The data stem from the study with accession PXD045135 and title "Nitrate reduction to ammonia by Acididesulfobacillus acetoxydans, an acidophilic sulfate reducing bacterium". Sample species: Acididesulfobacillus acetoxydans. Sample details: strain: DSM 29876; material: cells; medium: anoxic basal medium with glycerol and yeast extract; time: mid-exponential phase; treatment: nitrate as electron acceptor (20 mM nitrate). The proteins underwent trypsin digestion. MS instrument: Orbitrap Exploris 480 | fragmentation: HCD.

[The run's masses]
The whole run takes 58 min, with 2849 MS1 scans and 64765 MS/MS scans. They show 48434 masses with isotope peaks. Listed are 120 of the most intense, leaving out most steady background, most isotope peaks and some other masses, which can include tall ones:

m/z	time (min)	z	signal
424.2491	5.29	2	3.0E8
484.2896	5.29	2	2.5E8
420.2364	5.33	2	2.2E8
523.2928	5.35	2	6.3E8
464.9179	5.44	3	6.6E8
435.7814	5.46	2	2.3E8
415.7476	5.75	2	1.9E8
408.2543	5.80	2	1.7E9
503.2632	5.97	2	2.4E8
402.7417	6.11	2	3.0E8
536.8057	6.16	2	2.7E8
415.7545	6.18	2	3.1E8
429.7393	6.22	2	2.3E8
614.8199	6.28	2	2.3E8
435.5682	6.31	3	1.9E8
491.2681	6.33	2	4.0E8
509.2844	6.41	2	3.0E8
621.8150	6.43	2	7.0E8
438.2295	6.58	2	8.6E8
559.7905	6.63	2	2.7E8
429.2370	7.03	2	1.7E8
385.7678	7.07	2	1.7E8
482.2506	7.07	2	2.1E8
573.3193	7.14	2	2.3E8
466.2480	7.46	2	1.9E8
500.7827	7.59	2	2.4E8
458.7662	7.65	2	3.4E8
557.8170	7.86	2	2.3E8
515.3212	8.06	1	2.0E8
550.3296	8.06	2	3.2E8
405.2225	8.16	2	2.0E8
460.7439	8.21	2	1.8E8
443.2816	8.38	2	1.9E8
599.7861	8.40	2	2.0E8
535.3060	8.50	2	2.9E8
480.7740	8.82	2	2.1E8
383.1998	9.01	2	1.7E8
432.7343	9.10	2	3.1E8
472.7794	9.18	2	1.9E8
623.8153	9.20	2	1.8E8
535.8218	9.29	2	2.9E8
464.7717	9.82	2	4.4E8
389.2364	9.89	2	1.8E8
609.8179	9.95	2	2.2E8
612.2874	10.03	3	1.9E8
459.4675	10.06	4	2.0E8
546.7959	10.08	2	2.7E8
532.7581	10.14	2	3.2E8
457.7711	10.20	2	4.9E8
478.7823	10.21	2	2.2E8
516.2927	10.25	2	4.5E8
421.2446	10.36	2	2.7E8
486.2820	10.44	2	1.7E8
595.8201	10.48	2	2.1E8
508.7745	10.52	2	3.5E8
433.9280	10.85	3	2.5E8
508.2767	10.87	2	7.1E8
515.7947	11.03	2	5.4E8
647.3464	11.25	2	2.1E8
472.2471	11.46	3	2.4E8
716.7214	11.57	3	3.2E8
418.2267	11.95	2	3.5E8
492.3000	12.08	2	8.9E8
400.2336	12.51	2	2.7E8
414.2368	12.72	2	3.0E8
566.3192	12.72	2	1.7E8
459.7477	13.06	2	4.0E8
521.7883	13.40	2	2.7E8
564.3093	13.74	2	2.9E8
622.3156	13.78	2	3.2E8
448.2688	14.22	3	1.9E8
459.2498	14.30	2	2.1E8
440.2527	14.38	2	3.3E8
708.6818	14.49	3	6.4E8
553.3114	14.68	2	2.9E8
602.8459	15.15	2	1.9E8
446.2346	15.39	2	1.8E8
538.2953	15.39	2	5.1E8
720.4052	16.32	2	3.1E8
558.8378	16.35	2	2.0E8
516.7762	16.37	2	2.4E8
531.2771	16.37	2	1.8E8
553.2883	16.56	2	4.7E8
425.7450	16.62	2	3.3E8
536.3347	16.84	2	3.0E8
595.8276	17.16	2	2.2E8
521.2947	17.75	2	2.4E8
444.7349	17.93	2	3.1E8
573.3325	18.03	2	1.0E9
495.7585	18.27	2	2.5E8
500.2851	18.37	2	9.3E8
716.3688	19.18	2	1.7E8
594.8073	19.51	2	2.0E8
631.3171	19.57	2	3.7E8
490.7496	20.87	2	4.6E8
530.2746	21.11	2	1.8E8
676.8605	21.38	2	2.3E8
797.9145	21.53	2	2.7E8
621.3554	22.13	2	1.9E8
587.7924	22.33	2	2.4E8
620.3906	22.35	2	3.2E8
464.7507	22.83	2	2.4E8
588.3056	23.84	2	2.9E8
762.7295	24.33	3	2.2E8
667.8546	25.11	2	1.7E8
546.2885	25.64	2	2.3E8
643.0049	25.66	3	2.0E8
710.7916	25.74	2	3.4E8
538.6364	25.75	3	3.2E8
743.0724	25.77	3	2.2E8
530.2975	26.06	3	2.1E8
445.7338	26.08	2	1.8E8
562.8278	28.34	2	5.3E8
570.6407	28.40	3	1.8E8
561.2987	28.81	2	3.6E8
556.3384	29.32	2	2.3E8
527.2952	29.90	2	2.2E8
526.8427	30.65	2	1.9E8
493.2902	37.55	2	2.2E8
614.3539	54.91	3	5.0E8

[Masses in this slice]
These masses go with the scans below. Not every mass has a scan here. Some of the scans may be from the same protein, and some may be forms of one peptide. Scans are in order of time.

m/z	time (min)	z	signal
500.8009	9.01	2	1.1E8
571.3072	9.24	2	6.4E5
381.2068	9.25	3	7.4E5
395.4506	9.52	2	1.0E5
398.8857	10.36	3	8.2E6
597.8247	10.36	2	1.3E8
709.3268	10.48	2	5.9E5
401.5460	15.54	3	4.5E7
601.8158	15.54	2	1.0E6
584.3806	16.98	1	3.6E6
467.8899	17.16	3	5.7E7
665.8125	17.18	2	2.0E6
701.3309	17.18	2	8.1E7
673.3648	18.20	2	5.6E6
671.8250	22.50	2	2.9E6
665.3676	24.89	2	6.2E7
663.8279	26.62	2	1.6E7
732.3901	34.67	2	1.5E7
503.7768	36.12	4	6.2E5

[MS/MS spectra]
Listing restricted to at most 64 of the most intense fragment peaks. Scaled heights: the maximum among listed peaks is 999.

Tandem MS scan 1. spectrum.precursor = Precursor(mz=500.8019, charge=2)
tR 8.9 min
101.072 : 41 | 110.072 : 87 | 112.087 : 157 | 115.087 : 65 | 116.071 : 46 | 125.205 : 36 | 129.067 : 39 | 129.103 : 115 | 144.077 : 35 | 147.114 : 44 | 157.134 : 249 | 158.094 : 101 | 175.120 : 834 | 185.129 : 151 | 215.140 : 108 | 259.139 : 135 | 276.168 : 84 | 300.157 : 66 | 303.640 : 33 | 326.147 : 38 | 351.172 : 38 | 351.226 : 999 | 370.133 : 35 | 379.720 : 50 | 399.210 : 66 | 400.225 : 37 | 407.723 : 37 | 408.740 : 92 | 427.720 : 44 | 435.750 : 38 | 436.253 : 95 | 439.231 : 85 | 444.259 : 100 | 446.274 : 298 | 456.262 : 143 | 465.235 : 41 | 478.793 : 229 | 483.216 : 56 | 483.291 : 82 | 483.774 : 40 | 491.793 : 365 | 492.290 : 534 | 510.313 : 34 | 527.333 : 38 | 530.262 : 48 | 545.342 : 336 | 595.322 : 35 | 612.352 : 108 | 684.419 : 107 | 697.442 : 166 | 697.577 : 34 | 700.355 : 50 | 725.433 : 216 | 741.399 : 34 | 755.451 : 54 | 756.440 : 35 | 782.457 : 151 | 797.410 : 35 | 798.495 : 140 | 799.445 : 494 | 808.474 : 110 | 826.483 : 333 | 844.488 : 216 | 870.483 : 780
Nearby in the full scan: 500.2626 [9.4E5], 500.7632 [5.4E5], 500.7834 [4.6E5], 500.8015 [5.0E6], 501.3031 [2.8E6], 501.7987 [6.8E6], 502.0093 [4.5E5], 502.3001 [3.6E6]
Fragment ions:
175.120  y1 +R
276.168  y2 +T
446.274  y4 +GI
545.342  y5 +V
351.226  y6++ +R
408.740  y7++ +D
444.259  y8++ +A
185.129  b2 +IA
300.157  b3 +D
456.262  b4 +R
612.352  b6 +VG
725.433  b7 +I
826.483  b8 +T
158.094  y1-NH3
259.139  y2-NH3
527.333  y5-H2O
684.419  y6-NH3
799.445  y7-NH3
400.225  y7-NH3++
870.483  y8-NH3
435.750  y8-NH3++
439.231  b4-NH3
595.322  b6-NH3
808.474  b8-H2O
157.134  a2
697.442  a7
491.793  p-H2O++
492.290  p-NH3++
215.140  internal IT
112.087  imm. R-NH3
Leading candidate: IADRVGITR
Chance of being right: 99%
Protein: Global transcriptional regulator CodY (codY, A0A8S0XCK3)

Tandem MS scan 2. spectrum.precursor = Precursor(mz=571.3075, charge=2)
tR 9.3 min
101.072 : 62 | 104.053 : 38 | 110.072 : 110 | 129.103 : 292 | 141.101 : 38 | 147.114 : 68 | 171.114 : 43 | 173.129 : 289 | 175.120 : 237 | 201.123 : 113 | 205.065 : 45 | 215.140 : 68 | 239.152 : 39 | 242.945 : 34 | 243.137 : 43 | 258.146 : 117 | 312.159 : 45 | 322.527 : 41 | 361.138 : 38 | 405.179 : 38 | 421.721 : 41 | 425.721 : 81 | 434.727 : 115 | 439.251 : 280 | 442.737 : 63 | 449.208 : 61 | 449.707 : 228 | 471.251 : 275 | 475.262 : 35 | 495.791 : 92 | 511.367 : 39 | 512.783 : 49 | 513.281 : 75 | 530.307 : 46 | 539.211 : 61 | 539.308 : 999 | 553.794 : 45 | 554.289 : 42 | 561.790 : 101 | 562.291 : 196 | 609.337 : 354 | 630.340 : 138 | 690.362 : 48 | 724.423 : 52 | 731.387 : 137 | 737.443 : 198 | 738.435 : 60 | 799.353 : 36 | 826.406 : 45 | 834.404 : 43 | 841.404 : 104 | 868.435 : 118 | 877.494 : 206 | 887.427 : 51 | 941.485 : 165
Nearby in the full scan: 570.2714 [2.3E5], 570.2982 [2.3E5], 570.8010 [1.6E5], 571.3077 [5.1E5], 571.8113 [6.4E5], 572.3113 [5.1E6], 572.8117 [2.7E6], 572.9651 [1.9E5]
Fragment ions:
175.120  y1 +R
609.337  y5
737.443  y6 +K
442.737  y7++ +M[Oxidation]
941.485  y8 +G
471.251  y8++
201.123  b2 +SL
258.146  b3 +G
405.179  b4 +M[Oxidation]
877.494  y8-CH4SO
439.251  y8-CH4SO++
173.129  a2
539.308  p-CH4SO++
562.291  p-H2O++
104.053  imm. M
Leading candidate: SLGM[Oxidation]KGTYIR
Chance of being right: 99%
Protein: Global transcriptional regulator CodY (codY, A0A8S0XCK3)

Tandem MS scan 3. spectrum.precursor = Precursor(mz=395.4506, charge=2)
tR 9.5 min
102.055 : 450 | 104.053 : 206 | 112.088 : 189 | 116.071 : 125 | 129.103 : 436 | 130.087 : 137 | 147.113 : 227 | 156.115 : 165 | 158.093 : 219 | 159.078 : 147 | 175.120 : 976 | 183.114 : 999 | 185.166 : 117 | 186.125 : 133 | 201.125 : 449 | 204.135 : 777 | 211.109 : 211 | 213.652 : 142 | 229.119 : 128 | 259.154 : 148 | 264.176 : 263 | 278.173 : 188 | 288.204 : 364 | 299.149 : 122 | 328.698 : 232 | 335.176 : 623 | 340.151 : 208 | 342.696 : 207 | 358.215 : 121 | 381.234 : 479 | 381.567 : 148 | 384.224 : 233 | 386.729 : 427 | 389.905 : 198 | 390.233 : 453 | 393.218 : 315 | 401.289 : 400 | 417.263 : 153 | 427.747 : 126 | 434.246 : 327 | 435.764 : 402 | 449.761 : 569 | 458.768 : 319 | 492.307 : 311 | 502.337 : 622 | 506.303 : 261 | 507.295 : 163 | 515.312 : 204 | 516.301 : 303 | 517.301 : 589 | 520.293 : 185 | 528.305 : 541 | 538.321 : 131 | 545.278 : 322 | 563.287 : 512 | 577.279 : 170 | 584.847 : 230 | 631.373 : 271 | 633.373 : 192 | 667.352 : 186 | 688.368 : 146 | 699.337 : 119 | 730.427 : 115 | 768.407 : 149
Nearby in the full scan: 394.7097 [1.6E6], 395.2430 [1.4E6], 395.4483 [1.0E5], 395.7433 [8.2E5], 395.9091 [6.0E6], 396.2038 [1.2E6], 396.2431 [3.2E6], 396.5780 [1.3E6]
Fragment ions: no ion series assigned
Leading candidate: unidentified

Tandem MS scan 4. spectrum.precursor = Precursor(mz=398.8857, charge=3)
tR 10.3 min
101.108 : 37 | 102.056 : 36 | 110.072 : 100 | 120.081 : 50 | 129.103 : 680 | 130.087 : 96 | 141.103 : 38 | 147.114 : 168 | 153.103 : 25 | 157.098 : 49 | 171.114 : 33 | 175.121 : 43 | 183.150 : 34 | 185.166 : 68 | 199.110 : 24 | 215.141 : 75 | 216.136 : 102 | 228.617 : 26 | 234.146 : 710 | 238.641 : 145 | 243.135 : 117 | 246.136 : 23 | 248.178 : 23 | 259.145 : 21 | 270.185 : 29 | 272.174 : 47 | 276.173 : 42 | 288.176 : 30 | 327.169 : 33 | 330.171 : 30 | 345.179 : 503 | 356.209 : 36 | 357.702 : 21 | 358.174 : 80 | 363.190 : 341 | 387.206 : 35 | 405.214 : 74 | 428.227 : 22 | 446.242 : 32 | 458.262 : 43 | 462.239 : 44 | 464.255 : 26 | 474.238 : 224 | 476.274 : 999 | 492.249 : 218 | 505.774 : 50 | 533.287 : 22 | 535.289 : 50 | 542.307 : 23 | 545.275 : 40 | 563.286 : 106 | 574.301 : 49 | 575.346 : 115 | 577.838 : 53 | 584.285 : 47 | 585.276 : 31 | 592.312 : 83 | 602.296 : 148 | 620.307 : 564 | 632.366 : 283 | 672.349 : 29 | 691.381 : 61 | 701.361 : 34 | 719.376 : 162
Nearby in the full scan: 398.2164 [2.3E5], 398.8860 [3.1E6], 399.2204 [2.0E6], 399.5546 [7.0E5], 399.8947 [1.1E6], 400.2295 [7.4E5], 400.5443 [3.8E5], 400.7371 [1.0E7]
Fragment ions:
147.114  y1 +K
234.146  y2 +S
363.190  y3 +E
476.274  y4 +I
238.641  y4++
575.346  y5 +V
288.176  y5++
632.366  y6 +G
276.173  b2 +KF
405.214  b3 +E
492.249  b4 +S
563.286  b5 +A
620.307  b6 +G
719.376  b7 +V
129.103  y1-H2O
130.087  y1-NH3
216.136  y2-H2O
345.179  y3-H2O
458.262  y4-H2O
259.145  b2-NH3
387.206  b3-H2O
474.238  b4-H2O
545.275  b5-H2O
602.296  b6-H2O
701.361  b7-H2O
101.108  a1
248.178  a2
464.255  a4
535.289  a5
592.312  a6
691.381  a7
157.098  internal GV
215.141  internal IE-CO
243.135  internal IE
270.185  internal GVI
330.171  internal IES
102.056  imm. E
120.081  imm. F
Leading candidate: KFESAGVIESK
Chance of being right: 99%
Protein: Global transcriptional regulator CodY (codY, A0A8S0XCK3)

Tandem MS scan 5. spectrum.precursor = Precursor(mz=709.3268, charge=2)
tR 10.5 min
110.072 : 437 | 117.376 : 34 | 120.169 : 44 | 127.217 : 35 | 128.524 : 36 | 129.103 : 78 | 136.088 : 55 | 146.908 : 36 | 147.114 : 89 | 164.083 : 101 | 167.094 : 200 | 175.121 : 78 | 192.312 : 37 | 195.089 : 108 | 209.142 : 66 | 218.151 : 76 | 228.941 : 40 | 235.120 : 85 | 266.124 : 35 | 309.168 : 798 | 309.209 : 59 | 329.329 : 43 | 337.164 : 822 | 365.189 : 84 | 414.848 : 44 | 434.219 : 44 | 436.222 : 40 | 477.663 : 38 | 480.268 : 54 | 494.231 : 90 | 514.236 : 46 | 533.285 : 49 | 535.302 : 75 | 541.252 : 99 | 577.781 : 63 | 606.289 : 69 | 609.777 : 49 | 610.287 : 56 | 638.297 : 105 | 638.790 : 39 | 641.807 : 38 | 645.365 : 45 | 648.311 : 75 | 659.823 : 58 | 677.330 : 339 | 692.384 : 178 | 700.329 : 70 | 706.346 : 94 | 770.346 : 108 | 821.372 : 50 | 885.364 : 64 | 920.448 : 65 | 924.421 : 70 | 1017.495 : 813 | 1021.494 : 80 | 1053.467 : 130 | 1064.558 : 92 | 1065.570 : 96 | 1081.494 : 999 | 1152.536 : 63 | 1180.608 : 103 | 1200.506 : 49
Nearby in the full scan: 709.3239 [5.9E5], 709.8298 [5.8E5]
Fragment ions:
147.114  y1 +K
218.151  y2 +A
365.189  y3 +M[Oxidation]
494.231  y4 +E
770.346  y6 +FE
885.364  y7 +D
1081.494  y9 +PV
541.252  y9++
609.777  y10++ +H
638.297  y11++ +G
337.164  b4
434.219  b5 +P
533.285  b6 +V
648.311  b7 +D
924.421  b9 +FE
1053.467  b10 +E
1200.506  b11 +M[Oxidation]
129.103  y1-H2O
706.346  y6-CH4SO
821.372  y7-CH4SO
1017.495  y9-CH4SO
577.781  y10-CH4SO++
606.289  y11-CH4SO++
309.168  a4
677.330  p-CH4SO++
700.329  p-H2O++
167.094  internal GH-CO
195.089  internal GH
235.120  internal HP
266.124  internal AGH
110.072  imm. H
Leading candidate: AAGHPVDFEEM[Oxidation]AK
Chance of being right: 99%
Protein: Global transcriptional regulator CodY (codY, A0A8S0XCK3)

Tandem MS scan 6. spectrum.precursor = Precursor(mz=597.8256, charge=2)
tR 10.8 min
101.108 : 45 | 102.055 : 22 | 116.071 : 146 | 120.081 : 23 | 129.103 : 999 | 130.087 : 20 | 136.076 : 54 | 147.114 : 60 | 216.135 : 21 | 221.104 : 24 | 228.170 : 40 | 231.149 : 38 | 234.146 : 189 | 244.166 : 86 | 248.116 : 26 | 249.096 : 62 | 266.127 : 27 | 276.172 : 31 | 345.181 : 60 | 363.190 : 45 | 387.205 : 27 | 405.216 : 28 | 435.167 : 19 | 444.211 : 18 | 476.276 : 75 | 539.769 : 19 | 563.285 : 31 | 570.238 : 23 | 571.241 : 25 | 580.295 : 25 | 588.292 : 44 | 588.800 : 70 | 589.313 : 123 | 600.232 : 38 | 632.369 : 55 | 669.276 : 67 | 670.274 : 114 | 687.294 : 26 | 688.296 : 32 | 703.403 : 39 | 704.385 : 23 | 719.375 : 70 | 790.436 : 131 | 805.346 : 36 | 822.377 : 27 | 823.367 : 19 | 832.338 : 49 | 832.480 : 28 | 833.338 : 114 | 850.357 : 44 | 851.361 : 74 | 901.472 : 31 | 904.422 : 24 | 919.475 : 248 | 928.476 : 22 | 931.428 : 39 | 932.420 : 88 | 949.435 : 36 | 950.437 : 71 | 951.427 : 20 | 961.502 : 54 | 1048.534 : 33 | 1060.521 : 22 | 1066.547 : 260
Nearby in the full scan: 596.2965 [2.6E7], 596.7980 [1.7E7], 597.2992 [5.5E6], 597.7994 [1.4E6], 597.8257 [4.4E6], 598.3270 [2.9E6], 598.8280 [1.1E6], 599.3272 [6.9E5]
The same neutral mass as scan 4, in a different charge state and at about the same time. Shared peaks include that scan's b3, b5, b7, y1, y2, y3, y4 and y6.
Fragment ions:
147.114  y1 +K
234.146  y2 +S
363.190  y3 +E
476.276  y4 +I
632.369  y6 +GV
703.403  y7 +A
790.436  y8 +S
919.475  y9 +E
1066.547  y10 +F
276.172  b2 +KF
405.216  b3 +E
563.285  b5 +SA
719.375  b7 +GV
961.502  b9 +IE
1048.534  b10 +S
129.103  y1-H2O
130.087  y1-NH3
216.135  y2-H2O
345.181  y3-H2O
901.472  y9-H2O
387.205  b3-H2O
101.108  a1
589.313  p-NH3++
102.055  imm. E
120.081  imm. F
Leading candidate: KFESAGVIESK
Chance of being right: 99%
Protein: Global transcriptional regulator CodY (codY, A0A8S0XCK3)

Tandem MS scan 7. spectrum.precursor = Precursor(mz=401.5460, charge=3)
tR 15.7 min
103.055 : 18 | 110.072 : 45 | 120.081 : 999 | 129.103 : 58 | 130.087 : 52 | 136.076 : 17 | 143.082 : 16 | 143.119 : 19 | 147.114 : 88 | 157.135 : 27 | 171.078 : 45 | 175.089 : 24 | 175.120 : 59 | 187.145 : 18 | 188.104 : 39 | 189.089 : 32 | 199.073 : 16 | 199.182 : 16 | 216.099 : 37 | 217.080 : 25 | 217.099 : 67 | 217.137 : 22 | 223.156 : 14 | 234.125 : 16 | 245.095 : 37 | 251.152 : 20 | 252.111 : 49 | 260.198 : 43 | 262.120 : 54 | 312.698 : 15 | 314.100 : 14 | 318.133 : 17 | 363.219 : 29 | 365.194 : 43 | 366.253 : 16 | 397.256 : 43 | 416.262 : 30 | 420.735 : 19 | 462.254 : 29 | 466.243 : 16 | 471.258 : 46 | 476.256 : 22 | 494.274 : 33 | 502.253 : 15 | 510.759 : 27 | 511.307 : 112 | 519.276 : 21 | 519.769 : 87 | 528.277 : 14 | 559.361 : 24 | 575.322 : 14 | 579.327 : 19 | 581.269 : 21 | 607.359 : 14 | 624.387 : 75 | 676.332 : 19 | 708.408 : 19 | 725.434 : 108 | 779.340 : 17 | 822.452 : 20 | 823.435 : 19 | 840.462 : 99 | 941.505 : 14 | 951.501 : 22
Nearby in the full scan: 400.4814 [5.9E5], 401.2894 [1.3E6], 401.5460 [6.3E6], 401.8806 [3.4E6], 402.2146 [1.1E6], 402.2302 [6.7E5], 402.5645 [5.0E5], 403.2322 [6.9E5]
Fragment ions:
147.114  y1 +K
260.198  y2 +I
397.256  y3 +H
511.307  y4 +N
624.387  y5 +L
312.698  y5++
725.434  y6 +T
363.219  y6++
840.462  y7 +D
420.735  y7++
941.505  y8 +T
471.258  y8++
528.277  y9++ +N
262.120  b2 +FN
129.103  y1-H2O
130.087  y1-NH3
494.274  y4-NH3
607.359  y5-NH3
708.408  y6-NH3
822.452  y7-H2O
823.435  y7-NH3
462.254  y8-H2O++
519.276  y9-H2O++
519.769  y9-NH3++
245.095  b2-NH3
234.125  a2
188.104  internal NT-CO
216.099  internal NT
223.156  internal HI-CO
251.152  internal HI
252.111  internal NH
318.133  internal TDT
365.194  internal LNH
466.243  internal TLNH
110.072  imm. H
120.081  imm. F
Leading candidate: FNTDTLNHIK
Chance of being right: 99%
Protein: Ferredoxin-like protein (DEACI_2544, A0A8S0WPF0)

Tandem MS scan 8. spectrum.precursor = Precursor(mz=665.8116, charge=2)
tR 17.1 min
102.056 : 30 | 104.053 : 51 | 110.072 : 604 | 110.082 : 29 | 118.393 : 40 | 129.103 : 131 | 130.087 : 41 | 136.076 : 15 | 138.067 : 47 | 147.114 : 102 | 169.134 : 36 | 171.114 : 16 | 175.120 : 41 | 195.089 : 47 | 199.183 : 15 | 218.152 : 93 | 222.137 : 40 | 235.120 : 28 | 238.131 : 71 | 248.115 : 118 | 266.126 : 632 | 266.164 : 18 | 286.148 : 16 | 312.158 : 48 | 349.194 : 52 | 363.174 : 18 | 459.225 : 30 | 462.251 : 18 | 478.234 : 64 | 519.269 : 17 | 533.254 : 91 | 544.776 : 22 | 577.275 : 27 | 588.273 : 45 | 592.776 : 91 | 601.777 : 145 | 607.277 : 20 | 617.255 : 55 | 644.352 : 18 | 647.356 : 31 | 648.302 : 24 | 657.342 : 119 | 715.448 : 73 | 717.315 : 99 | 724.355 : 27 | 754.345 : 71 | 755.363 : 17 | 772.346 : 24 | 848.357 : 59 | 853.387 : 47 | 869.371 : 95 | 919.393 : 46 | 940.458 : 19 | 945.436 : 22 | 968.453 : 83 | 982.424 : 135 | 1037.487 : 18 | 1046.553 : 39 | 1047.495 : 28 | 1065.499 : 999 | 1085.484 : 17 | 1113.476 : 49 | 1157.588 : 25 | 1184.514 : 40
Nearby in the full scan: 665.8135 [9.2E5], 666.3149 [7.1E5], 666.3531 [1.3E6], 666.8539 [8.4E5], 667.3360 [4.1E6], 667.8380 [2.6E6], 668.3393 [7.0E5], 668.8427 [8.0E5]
Compared with scan 5, the neutral mass is about 87.03 Da lighter. Recurring here: that scan's y1 and y2. Moved by the same mass: that scan's b11 to 1113.476 (b10 here).
Fragment ions:
147.114  y1 +K
218.152  y2 +A
349.194  y3 +M
478.234  y4 +E
607.277  y5 +E
754.345  y6 +F
869.371  y7 +D
968.453  y8 +V
1065.499  y9 +P
533.254  y9++
601.777  y10++ +H
266.126  b3 +AGH
363.174  b4 +P
462.251  b5 +V
577.275  b6 +D
724.355  b7 +F
853.387  b8 +E
982.424  b9 +E
1113.476  b10 +M
1184.514  b11 +A
129.103  y1-H2O
130.087  y1-NH3
1047.495  y9-H2O
592.776  y10-H2O++
248.115  b3-H2O
238.131  a3
1085.484  a10
195.089  internal GH
235.120  internal HP
312.158  internal PVD
459.225  internal PVDF
588.273  internal PVDFE
717.315  internal PVDFEE
102.056  imm. E
104.053  imm. M
110.072  imm. H
Leading candidate: AGHPVDFEEMAK
Chance of being right: 99%
Protein: Global transcriptional regulator CodY (codY, A0A8S0XCK3)

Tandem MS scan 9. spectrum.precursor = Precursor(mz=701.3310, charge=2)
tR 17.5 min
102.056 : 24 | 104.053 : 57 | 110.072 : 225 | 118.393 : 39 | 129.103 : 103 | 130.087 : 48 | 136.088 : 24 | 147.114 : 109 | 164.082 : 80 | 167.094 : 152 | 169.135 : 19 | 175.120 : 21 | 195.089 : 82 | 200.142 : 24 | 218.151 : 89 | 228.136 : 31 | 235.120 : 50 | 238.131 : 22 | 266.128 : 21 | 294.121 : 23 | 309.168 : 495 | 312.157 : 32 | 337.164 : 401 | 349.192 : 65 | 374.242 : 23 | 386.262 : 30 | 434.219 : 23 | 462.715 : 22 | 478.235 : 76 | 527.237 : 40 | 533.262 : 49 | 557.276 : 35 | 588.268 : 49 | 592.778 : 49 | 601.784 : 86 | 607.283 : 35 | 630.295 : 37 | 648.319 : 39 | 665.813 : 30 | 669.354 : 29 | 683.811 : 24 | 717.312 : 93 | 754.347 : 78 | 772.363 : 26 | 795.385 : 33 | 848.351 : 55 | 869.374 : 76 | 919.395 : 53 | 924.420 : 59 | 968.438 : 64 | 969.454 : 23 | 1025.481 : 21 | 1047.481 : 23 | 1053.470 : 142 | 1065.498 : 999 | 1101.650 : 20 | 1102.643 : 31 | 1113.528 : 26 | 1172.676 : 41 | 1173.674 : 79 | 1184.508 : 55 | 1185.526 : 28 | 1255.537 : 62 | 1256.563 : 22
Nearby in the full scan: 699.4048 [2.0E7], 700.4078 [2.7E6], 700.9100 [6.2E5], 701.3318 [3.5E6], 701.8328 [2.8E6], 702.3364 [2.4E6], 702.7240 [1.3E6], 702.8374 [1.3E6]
Compared with scan 5, this peptide measures about 15.99 Da lighter. Recurring here: scan 5's b4, b5, b7, b9, b10, y1 and y2. Shifted by that mass: scan 5's b11 to 1184.508, y3 to 349.192, y4 to 478.235, y6 to 754.347, y7 to 869.374.
Fragment ions:
147.114  y1 +K
218.151  y2 +A
349.192  y3 +M
478.235  y4 +E
607.283  y5 +E
754.347  y6 +F
869.374  y7 +D
968.438  y8 +V
1065.498  y9 +P
601.784  y10++ +H
630.295  y11++ +G
665.813  y12++ +A
337.164  b4
434.219  b5 +P
648.319  b7 +VD
795.385  b8 +F
924.420  b9 +E
462.715  b9++
1053.470  b10 +E
527.237  b10++
1184.508  b11 +M
1255.537  b12 +A
129.103  y1-H2O
130.087  y1-NH3
200.142  y2-H2O
1047.481  y9-H2O
1185.526  y10-NH3
592.778  y10-H2O++
309.168  a4
1025.481  a10
167.094  internal GH-CO
195.089  internal GH
235.120  internal HP
266.128  internal AGH
312.157  internal PVD
588.268  internal PVDFE
717.312  internal PVDFEE
102.056  imm. E
104.053  imm. M
110.072  imm. H
Leading candidate: AAGHPVDFEEMAK
Chance of being right: 99%
Protein: Global transcriptional regulator CodY (codY, A0A8S0XCK3)

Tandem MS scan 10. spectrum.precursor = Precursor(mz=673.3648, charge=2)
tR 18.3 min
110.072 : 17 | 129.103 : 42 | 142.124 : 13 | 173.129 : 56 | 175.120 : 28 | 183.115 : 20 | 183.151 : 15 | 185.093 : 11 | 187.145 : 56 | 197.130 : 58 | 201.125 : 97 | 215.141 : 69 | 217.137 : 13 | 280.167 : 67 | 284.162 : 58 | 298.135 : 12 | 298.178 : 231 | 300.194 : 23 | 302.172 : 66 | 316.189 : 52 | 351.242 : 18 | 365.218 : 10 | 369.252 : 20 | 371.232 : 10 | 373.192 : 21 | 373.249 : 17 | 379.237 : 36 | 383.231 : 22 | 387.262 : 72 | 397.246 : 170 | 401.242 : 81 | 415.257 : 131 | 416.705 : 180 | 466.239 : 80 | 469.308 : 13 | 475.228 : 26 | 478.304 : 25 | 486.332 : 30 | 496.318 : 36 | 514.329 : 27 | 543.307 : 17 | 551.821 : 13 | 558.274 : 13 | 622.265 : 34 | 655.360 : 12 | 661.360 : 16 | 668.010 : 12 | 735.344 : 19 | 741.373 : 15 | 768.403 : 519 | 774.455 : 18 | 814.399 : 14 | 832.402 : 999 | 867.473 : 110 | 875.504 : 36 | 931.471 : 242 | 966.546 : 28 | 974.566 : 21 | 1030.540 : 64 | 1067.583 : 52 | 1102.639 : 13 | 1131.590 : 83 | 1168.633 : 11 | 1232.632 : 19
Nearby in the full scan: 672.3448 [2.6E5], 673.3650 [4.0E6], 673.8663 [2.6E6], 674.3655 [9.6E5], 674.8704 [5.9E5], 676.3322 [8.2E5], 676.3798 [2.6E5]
Fragment ions:
175.120  y1 +R
475.228  y5
622.265  y6 +M[Oxidation]
735.344  y7 +I
832.402  y8 +P
416.705  y8++
931.471  y9 +V
466.239  y9++
1030.540  y10 +V
1131.590  y11 +T
1232.632  y12 +T
215.141  b2 +IT
316.189  b3 +T
415.257  b4 +V
514.329  b5 +V
768.403  y8-CH4SO
814.399  y8-H2O
867.473  y9-CH4SO
966.546  y10-CH4SO
1067.583  y11-CH4SO
1168.633  y12-CH4SO
197.130  b2-H2O
298.178  b3-H2O
397.246  b4-H2O
496.318  b5-H2O
187.145  a2
387.262  a4
486.332  a5
173.129  internal TV-CO
183.115  internal TV-H2O
201.125  internal TV
284.162  internal TTV-H2O
300.194  internal TVV
302.172  internal TTV
401.242  internal TTVV
Leading candidate: ITTVVPIM[Oxidation]GGGER
Chance of being right: 99%
Protein: Global transcriptional regulator CodY (codY, A0A8S0XCK3)

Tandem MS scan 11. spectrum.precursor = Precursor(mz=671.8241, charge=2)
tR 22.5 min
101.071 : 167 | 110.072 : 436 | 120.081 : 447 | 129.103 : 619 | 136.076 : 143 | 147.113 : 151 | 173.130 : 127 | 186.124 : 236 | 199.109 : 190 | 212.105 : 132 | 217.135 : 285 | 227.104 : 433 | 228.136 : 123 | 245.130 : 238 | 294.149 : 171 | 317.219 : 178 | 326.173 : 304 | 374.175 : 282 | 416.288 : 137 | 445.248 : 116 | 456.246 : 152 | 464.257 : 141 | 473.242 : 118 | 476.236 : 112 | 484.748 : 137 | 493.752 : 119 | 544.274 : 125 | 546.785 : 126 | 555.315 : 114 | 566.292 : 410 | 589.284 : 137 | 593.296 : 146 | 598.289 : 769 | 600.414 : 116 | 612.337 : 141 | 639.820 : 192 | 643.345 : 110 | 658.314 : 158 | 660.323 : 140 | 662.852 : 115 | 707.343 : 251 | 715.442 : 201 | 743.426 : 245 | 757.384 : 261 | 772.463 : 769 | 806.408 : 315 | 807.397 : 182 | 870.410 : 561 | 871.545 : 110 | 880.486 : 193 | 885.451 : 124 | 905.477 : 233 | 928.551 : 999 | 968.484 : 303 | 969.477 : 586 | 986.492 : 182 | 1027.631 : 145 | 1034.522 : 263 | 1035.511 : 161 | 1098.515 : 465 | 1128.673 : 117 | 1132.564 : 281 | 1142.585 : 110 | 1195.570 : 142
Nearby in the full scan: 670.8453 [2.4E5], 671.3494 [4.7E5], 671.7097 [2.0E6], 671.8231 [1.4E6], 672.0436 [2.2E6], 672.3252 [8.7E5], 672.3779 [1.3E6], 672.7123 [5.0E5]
Fragment ions:
147.113  y1 +K
294.149  y2 +M[Oxidation]
464.257  y4 +GL
593.296  y5 +E
707.343  y6 +N
870.410  y7 +Y
969.477  y8 +V
1098.515  y9 +E
1195.570  y10 +P
598.289  y10++
245.130  b2 +FP
374.175  b3 +E
473.242  b4 +V
129.103  y1-H2O
643.345  y6-CH4SO
806.408  y7-CH4SO
905.477  y8-CH4SO
476.236  y8-H2O++
1034.522  y9-CH4SO
566.292  y10-CH4SO++
589.284  y10-H2O++
217.135  a2
445.248  a4
639.820  p-CH4SO++
326.173  internal PEV
120.081  imm. F
136.076  imm. Y
Leading candidate: FPEVYNEGLM[Oxidation]K
Chance of being right: 99%
Protein: Global transcriptional regulator CodY (codY, A0A8S0XCK3)
Further peaks fit a co-eluting peptide: GKTQENVQTVGVGDIAVVAK/3 at m/z 671.71, with b2 186.124, y3 317.219, y4 416.288, b5 544.274, y6 600.414, y7 715.442, b7 757.384, y8 772.463, b8 885.451, y10 928.551, b9 986.492, y12 1128.673, b11 1142.585

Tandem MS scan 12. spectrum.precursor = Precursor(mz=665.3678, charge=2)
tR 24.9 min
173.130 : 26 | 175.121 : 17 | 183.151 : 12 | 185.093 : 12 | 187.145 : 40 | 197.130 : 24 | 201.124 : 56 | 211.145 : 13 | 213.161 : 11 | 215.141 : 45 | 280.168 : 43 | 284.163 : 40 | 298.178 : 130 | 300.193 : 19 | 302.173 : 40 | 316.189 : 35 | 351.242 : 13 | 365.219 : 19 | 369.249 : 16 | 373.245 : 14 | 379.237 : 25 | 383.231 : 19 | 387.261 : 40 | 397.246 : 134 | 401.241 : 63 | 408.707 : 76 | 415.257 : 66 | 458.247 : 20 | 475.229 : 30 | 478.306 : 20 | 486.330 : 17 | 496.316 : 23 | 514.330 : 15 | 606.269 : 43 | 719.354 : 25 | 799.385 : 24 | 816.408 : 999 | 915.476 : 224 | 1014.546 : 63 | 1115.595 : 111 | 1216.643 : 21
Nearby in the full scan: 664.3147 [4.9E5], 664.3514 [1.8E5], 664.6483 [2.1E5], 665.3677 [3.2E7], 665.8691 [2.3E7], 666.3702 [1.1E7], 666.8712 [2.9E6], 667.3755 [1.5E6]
Relative to scan 10, this peptide measures about 15.99 Da lighter. The peaks in common include scan 10's b2, b3, b4, b5, y1 and y5. Shifted by that mass, divided by the ion's charge: scan 10's y6 to 606.269, y7 to 719.354, y8 to 816.408, y8++ to 408.707, y9 to 915.476.
Fragment ions:
175.121  y1 +R
475.229  y5
606.269  y6 +M
719.354  y7 +I
816.408  y8 +P
408.707  y8++
915.476  y9 +V
458.247  y9++
1014.546  y10 +V
1115.595  y11 +T
1216.643  y12 +T
215.141  b2 +IT
316.189  b3 +T
415.257  b4 +V
514.330  b5 +V
799.385  y8-NH3
197.130  b2-H2O
298.178  b3-H2O
397.246  b4-H2O
496.316  b5-H2O
187.145  a2
387.261  a4
486.330  a5
173.130  internal TV-CO
183.151  internal PI-CO
201.124  internal TV
211.145  internal PI
284.163  internal TTV-H2O
300.193  internal TVV
302.173  internal TTV
401.241  internal TTVV
Leading candidate: ITTVVPIMGGGER
Chance of being right: 99%
Protein: Global transcriptional regulator CodY (codY, A0A8S0XCK3)

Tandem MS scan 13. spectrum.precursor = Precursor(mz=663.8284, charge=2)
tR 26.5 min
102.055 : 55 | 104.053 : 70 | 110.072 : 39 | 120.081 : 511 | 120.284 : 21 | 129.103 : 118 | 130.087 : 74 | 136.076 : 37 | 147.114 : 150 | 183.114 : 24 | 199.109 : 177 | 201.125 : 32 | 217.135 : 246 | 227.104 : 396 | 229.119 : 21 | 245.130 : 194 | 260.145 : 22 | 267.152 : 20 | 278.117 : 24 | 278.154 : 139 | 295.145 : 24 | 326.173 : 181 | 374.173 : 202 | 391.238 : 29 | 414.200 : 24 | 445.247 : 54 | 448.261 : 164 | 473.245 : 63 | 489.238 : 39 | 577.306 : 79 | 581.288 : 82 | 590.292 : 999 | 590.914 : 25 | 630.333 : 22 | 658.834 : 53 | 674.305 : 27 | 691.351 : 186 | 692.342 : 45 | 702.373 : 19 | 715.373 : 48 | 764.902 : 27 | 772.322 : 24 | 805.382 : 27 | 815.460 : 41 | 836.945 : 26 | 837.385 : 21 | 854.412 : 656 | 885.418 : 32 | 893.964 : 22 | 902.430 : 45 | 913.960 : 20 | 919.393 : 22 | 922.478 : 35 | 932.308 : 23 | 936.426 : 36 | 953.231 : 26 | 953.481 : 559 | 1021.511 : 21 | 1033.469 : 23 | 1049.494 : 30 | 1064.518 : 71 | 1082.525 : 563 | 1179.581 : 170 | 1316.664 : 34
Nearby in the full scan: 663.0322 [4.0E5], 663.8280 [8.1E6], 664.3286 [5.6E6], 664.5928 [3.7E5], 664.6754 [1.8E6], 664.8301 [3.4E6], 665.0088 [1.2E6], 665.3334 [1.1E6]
Compared with scan 11, the neutral mass is about 15.99 Da lighter. Shared peaks include scan 11's b2, b3, b4 and y1. Moved by the same mass: that scan's y2 to 278.154, y4 to 448.261, y5 to 577.306, y6 to 691.351, y7 to 854.412.
Fragment ions:
147.114  y1 +K
278.154  y2 +M
391.238  y3 +L
448.261  y4 +G
577.306  y5 +E
691.351  y6 +N
854.412  y7 +Y
953.481  y8 +V
1082.525  y9 +E
1179.581  y10 +P
590.292  y10++
245.130  b2 +FP
374.173  b3 +E
473.245  b4 +V
1049.494  b9
129.103  y1-H2O
130.087  y1-NH3
260.145  y2-H2O
837.385  y7-NH3
1064.518  y9-H2O
581.288  y10-H2O++
919.393  b8-NH3
217.135  a2
445.247  a4
1021.511  a9
199.109  internal PE-CO
201.125  internal EV-CO
227.104  internal PE
229.119  internal EV
278.117  internal YN
326.173  internal PEV
414.200  internal NEGL
489.238  internal PEVY
102.055  imm. E
104.053  imm. M
120.081  imm. F
136.076  imm. Y
Leading candidate: FPEVYNEGLMK
Chance of being right: 99%
Protein: Global transcriptional regulator CodY (codY, A0A8S0XCK3)

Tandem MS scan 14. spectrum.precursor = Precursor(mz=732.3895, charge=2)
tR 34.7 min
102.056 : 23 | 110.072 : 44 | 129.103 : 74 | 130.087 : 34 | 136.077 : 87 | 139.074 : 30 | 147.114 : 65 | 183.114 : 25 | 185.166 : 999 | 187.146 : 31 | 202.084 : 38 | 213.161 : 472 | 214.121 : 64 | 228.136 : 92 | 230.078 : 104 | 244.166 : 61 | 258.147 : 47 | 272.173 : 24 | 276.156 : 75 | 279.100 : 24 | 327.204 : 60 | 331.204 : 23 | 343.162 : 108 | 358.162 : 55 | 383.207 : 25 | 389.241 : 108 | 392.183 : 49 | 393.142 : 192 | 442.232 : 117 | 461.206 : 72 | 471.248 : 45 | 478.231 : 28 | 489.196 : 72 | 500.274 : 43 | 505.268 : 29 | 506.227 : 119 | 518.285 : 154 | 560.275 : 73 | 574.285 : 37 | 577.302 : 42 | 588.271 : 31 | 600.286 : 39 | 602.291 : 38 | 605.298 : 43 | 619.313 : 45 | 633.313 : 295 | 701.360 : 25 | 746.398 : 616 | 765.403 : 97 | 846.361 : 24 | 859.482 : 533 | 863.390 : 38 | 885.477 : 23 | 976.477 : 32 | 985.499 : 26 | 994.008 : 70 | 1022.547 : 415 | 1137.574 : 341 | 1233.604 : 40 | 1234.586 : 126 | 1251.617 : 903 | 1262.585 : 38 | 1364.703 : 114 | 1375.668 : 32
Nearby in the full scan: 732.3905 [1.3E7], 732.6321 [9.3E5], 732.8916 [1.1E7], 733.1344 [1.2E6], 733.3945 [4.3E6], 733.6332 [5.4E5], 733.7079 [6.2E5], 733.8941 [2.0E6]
Fragment ions:
147.114  y1 +K
276.156  y2 +E
389.241  y3 +L
518.285  y4 +E
633.313  y5 +D
746.398  y6 +L
859.482  y7 +L
1022.547  y8 +Y
1137.574  y9 +D
1251.617  y10 +N
1364.703  y11 +L
213.161  b2 +VL
327.204  b3 +N
442.232  b4 +D
605.298  b5 +Y
129.103  y1-H2O
130.087  y1-NH3
258.147  y2-H2O
500.274  y4-H2O
1233.604  y10-H2O
1234.586  y10-NH3
588.271  b5-NH3
701.360  b6-NH3
185.166  a2
577.302  a5
202.084  internal ND-CO
228.136  internal LN
230.078  internal ND
279.100  internal DY
343.162  internal LND
358.162  internal LDE
392.183  internal DYL
393.142  internal NDY
471.248  internal LLDE
505.268  internal DYLL
506.227  internal LNDY
102.056  imm. E
136.077  imm. Y
Leading candidate: VLNDYLLDELEK
Chance of being right: 99%
Protein: Global transcriptional regulator CodY (codY, A0A8S0XCK3)

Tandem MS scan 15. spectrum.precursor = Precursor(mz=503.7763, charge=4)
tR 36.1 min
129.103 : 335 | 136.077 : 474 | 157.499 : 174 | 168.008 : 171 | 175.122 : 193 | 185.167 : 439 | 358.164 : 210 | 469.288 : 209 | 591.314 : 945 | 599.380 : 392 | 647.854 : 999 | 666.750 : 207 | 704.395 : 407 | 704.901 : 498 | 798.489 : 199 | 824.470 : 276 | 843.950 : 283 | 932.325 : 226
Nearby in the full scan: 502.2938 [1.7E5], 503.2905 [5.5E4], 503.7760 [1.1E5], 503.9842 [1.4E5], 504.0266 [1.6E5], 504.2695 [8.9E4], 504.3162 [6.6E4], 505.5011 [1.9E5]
Fragment ions:
175.122  y1 +R
824.470  y6
591.314  y9++ +DEL
647.854  y10++ +L
704.395  y11++ +L
185.167  a2
358.164  internal LDE
136.077  imm. Y
704.901  y11++ M+1
Leading candidate: VLNDYLLDELEKYTKR
Chance of being right: 90%
Protein: Global transcriptional regulator CodY (codY, A0A8S0XCK3)

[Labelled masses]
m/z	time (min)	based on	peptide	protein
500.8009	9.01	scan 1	IADRVGITR	codY
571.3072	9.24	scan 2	SLGM[Oxidation]KGTYIR	codY
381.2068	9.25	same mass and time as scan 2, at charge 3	SLGM[Oxidation]KGTYIR	codY
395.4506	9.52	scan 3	unlabelled	-
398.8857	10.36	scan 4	KFESAGVIESK	codY
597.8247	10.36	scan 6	KFESAGVIESK	codY
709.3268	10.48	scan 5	AAGHPVDFEEM[Oxidation]AK	codY
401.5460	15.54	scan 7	FNTDTLNHIK	Ferredoxin-like protein (A0A8S0WPF0)
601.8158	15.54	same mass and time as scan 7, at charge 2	FNTDTLNHIK	Ferredoxin-like protein (A0A8S0WPF0)
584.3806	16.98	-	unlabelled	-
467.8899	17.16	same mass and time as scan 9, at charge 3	AAGHPVDFEEMAK	codY
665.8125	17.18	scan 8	AGHPVDFEEMAK	codY
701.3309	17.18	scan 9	AAGHPVDFEEMAK	codY
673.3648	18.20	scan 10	ITTVVPIM[Oxidation]GGGER	codY
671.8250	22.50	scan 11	FPEVYNEGLM[Oxidation]K	codY
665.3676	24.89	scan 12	ITTVVPIMGGGER	codY
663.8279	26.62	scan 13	FPEVYNEGLMK	codY
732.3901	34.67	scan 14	VLNDYLLDELEK	codY
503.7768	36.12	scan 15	VLNDYLLDELEKYTKR	codY

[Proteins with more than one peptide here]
- Scans 1, 2, 4, 5, 6, 8, 9, 10, 11, 12, 13, 14 and 15: 9 peptides of Global transcriptional regulator CodY (codY, A0A8S0XCK3). These scans cover residues 18-30, 73-83, 112-124, 208-216 and 225-261 of its 262 residues.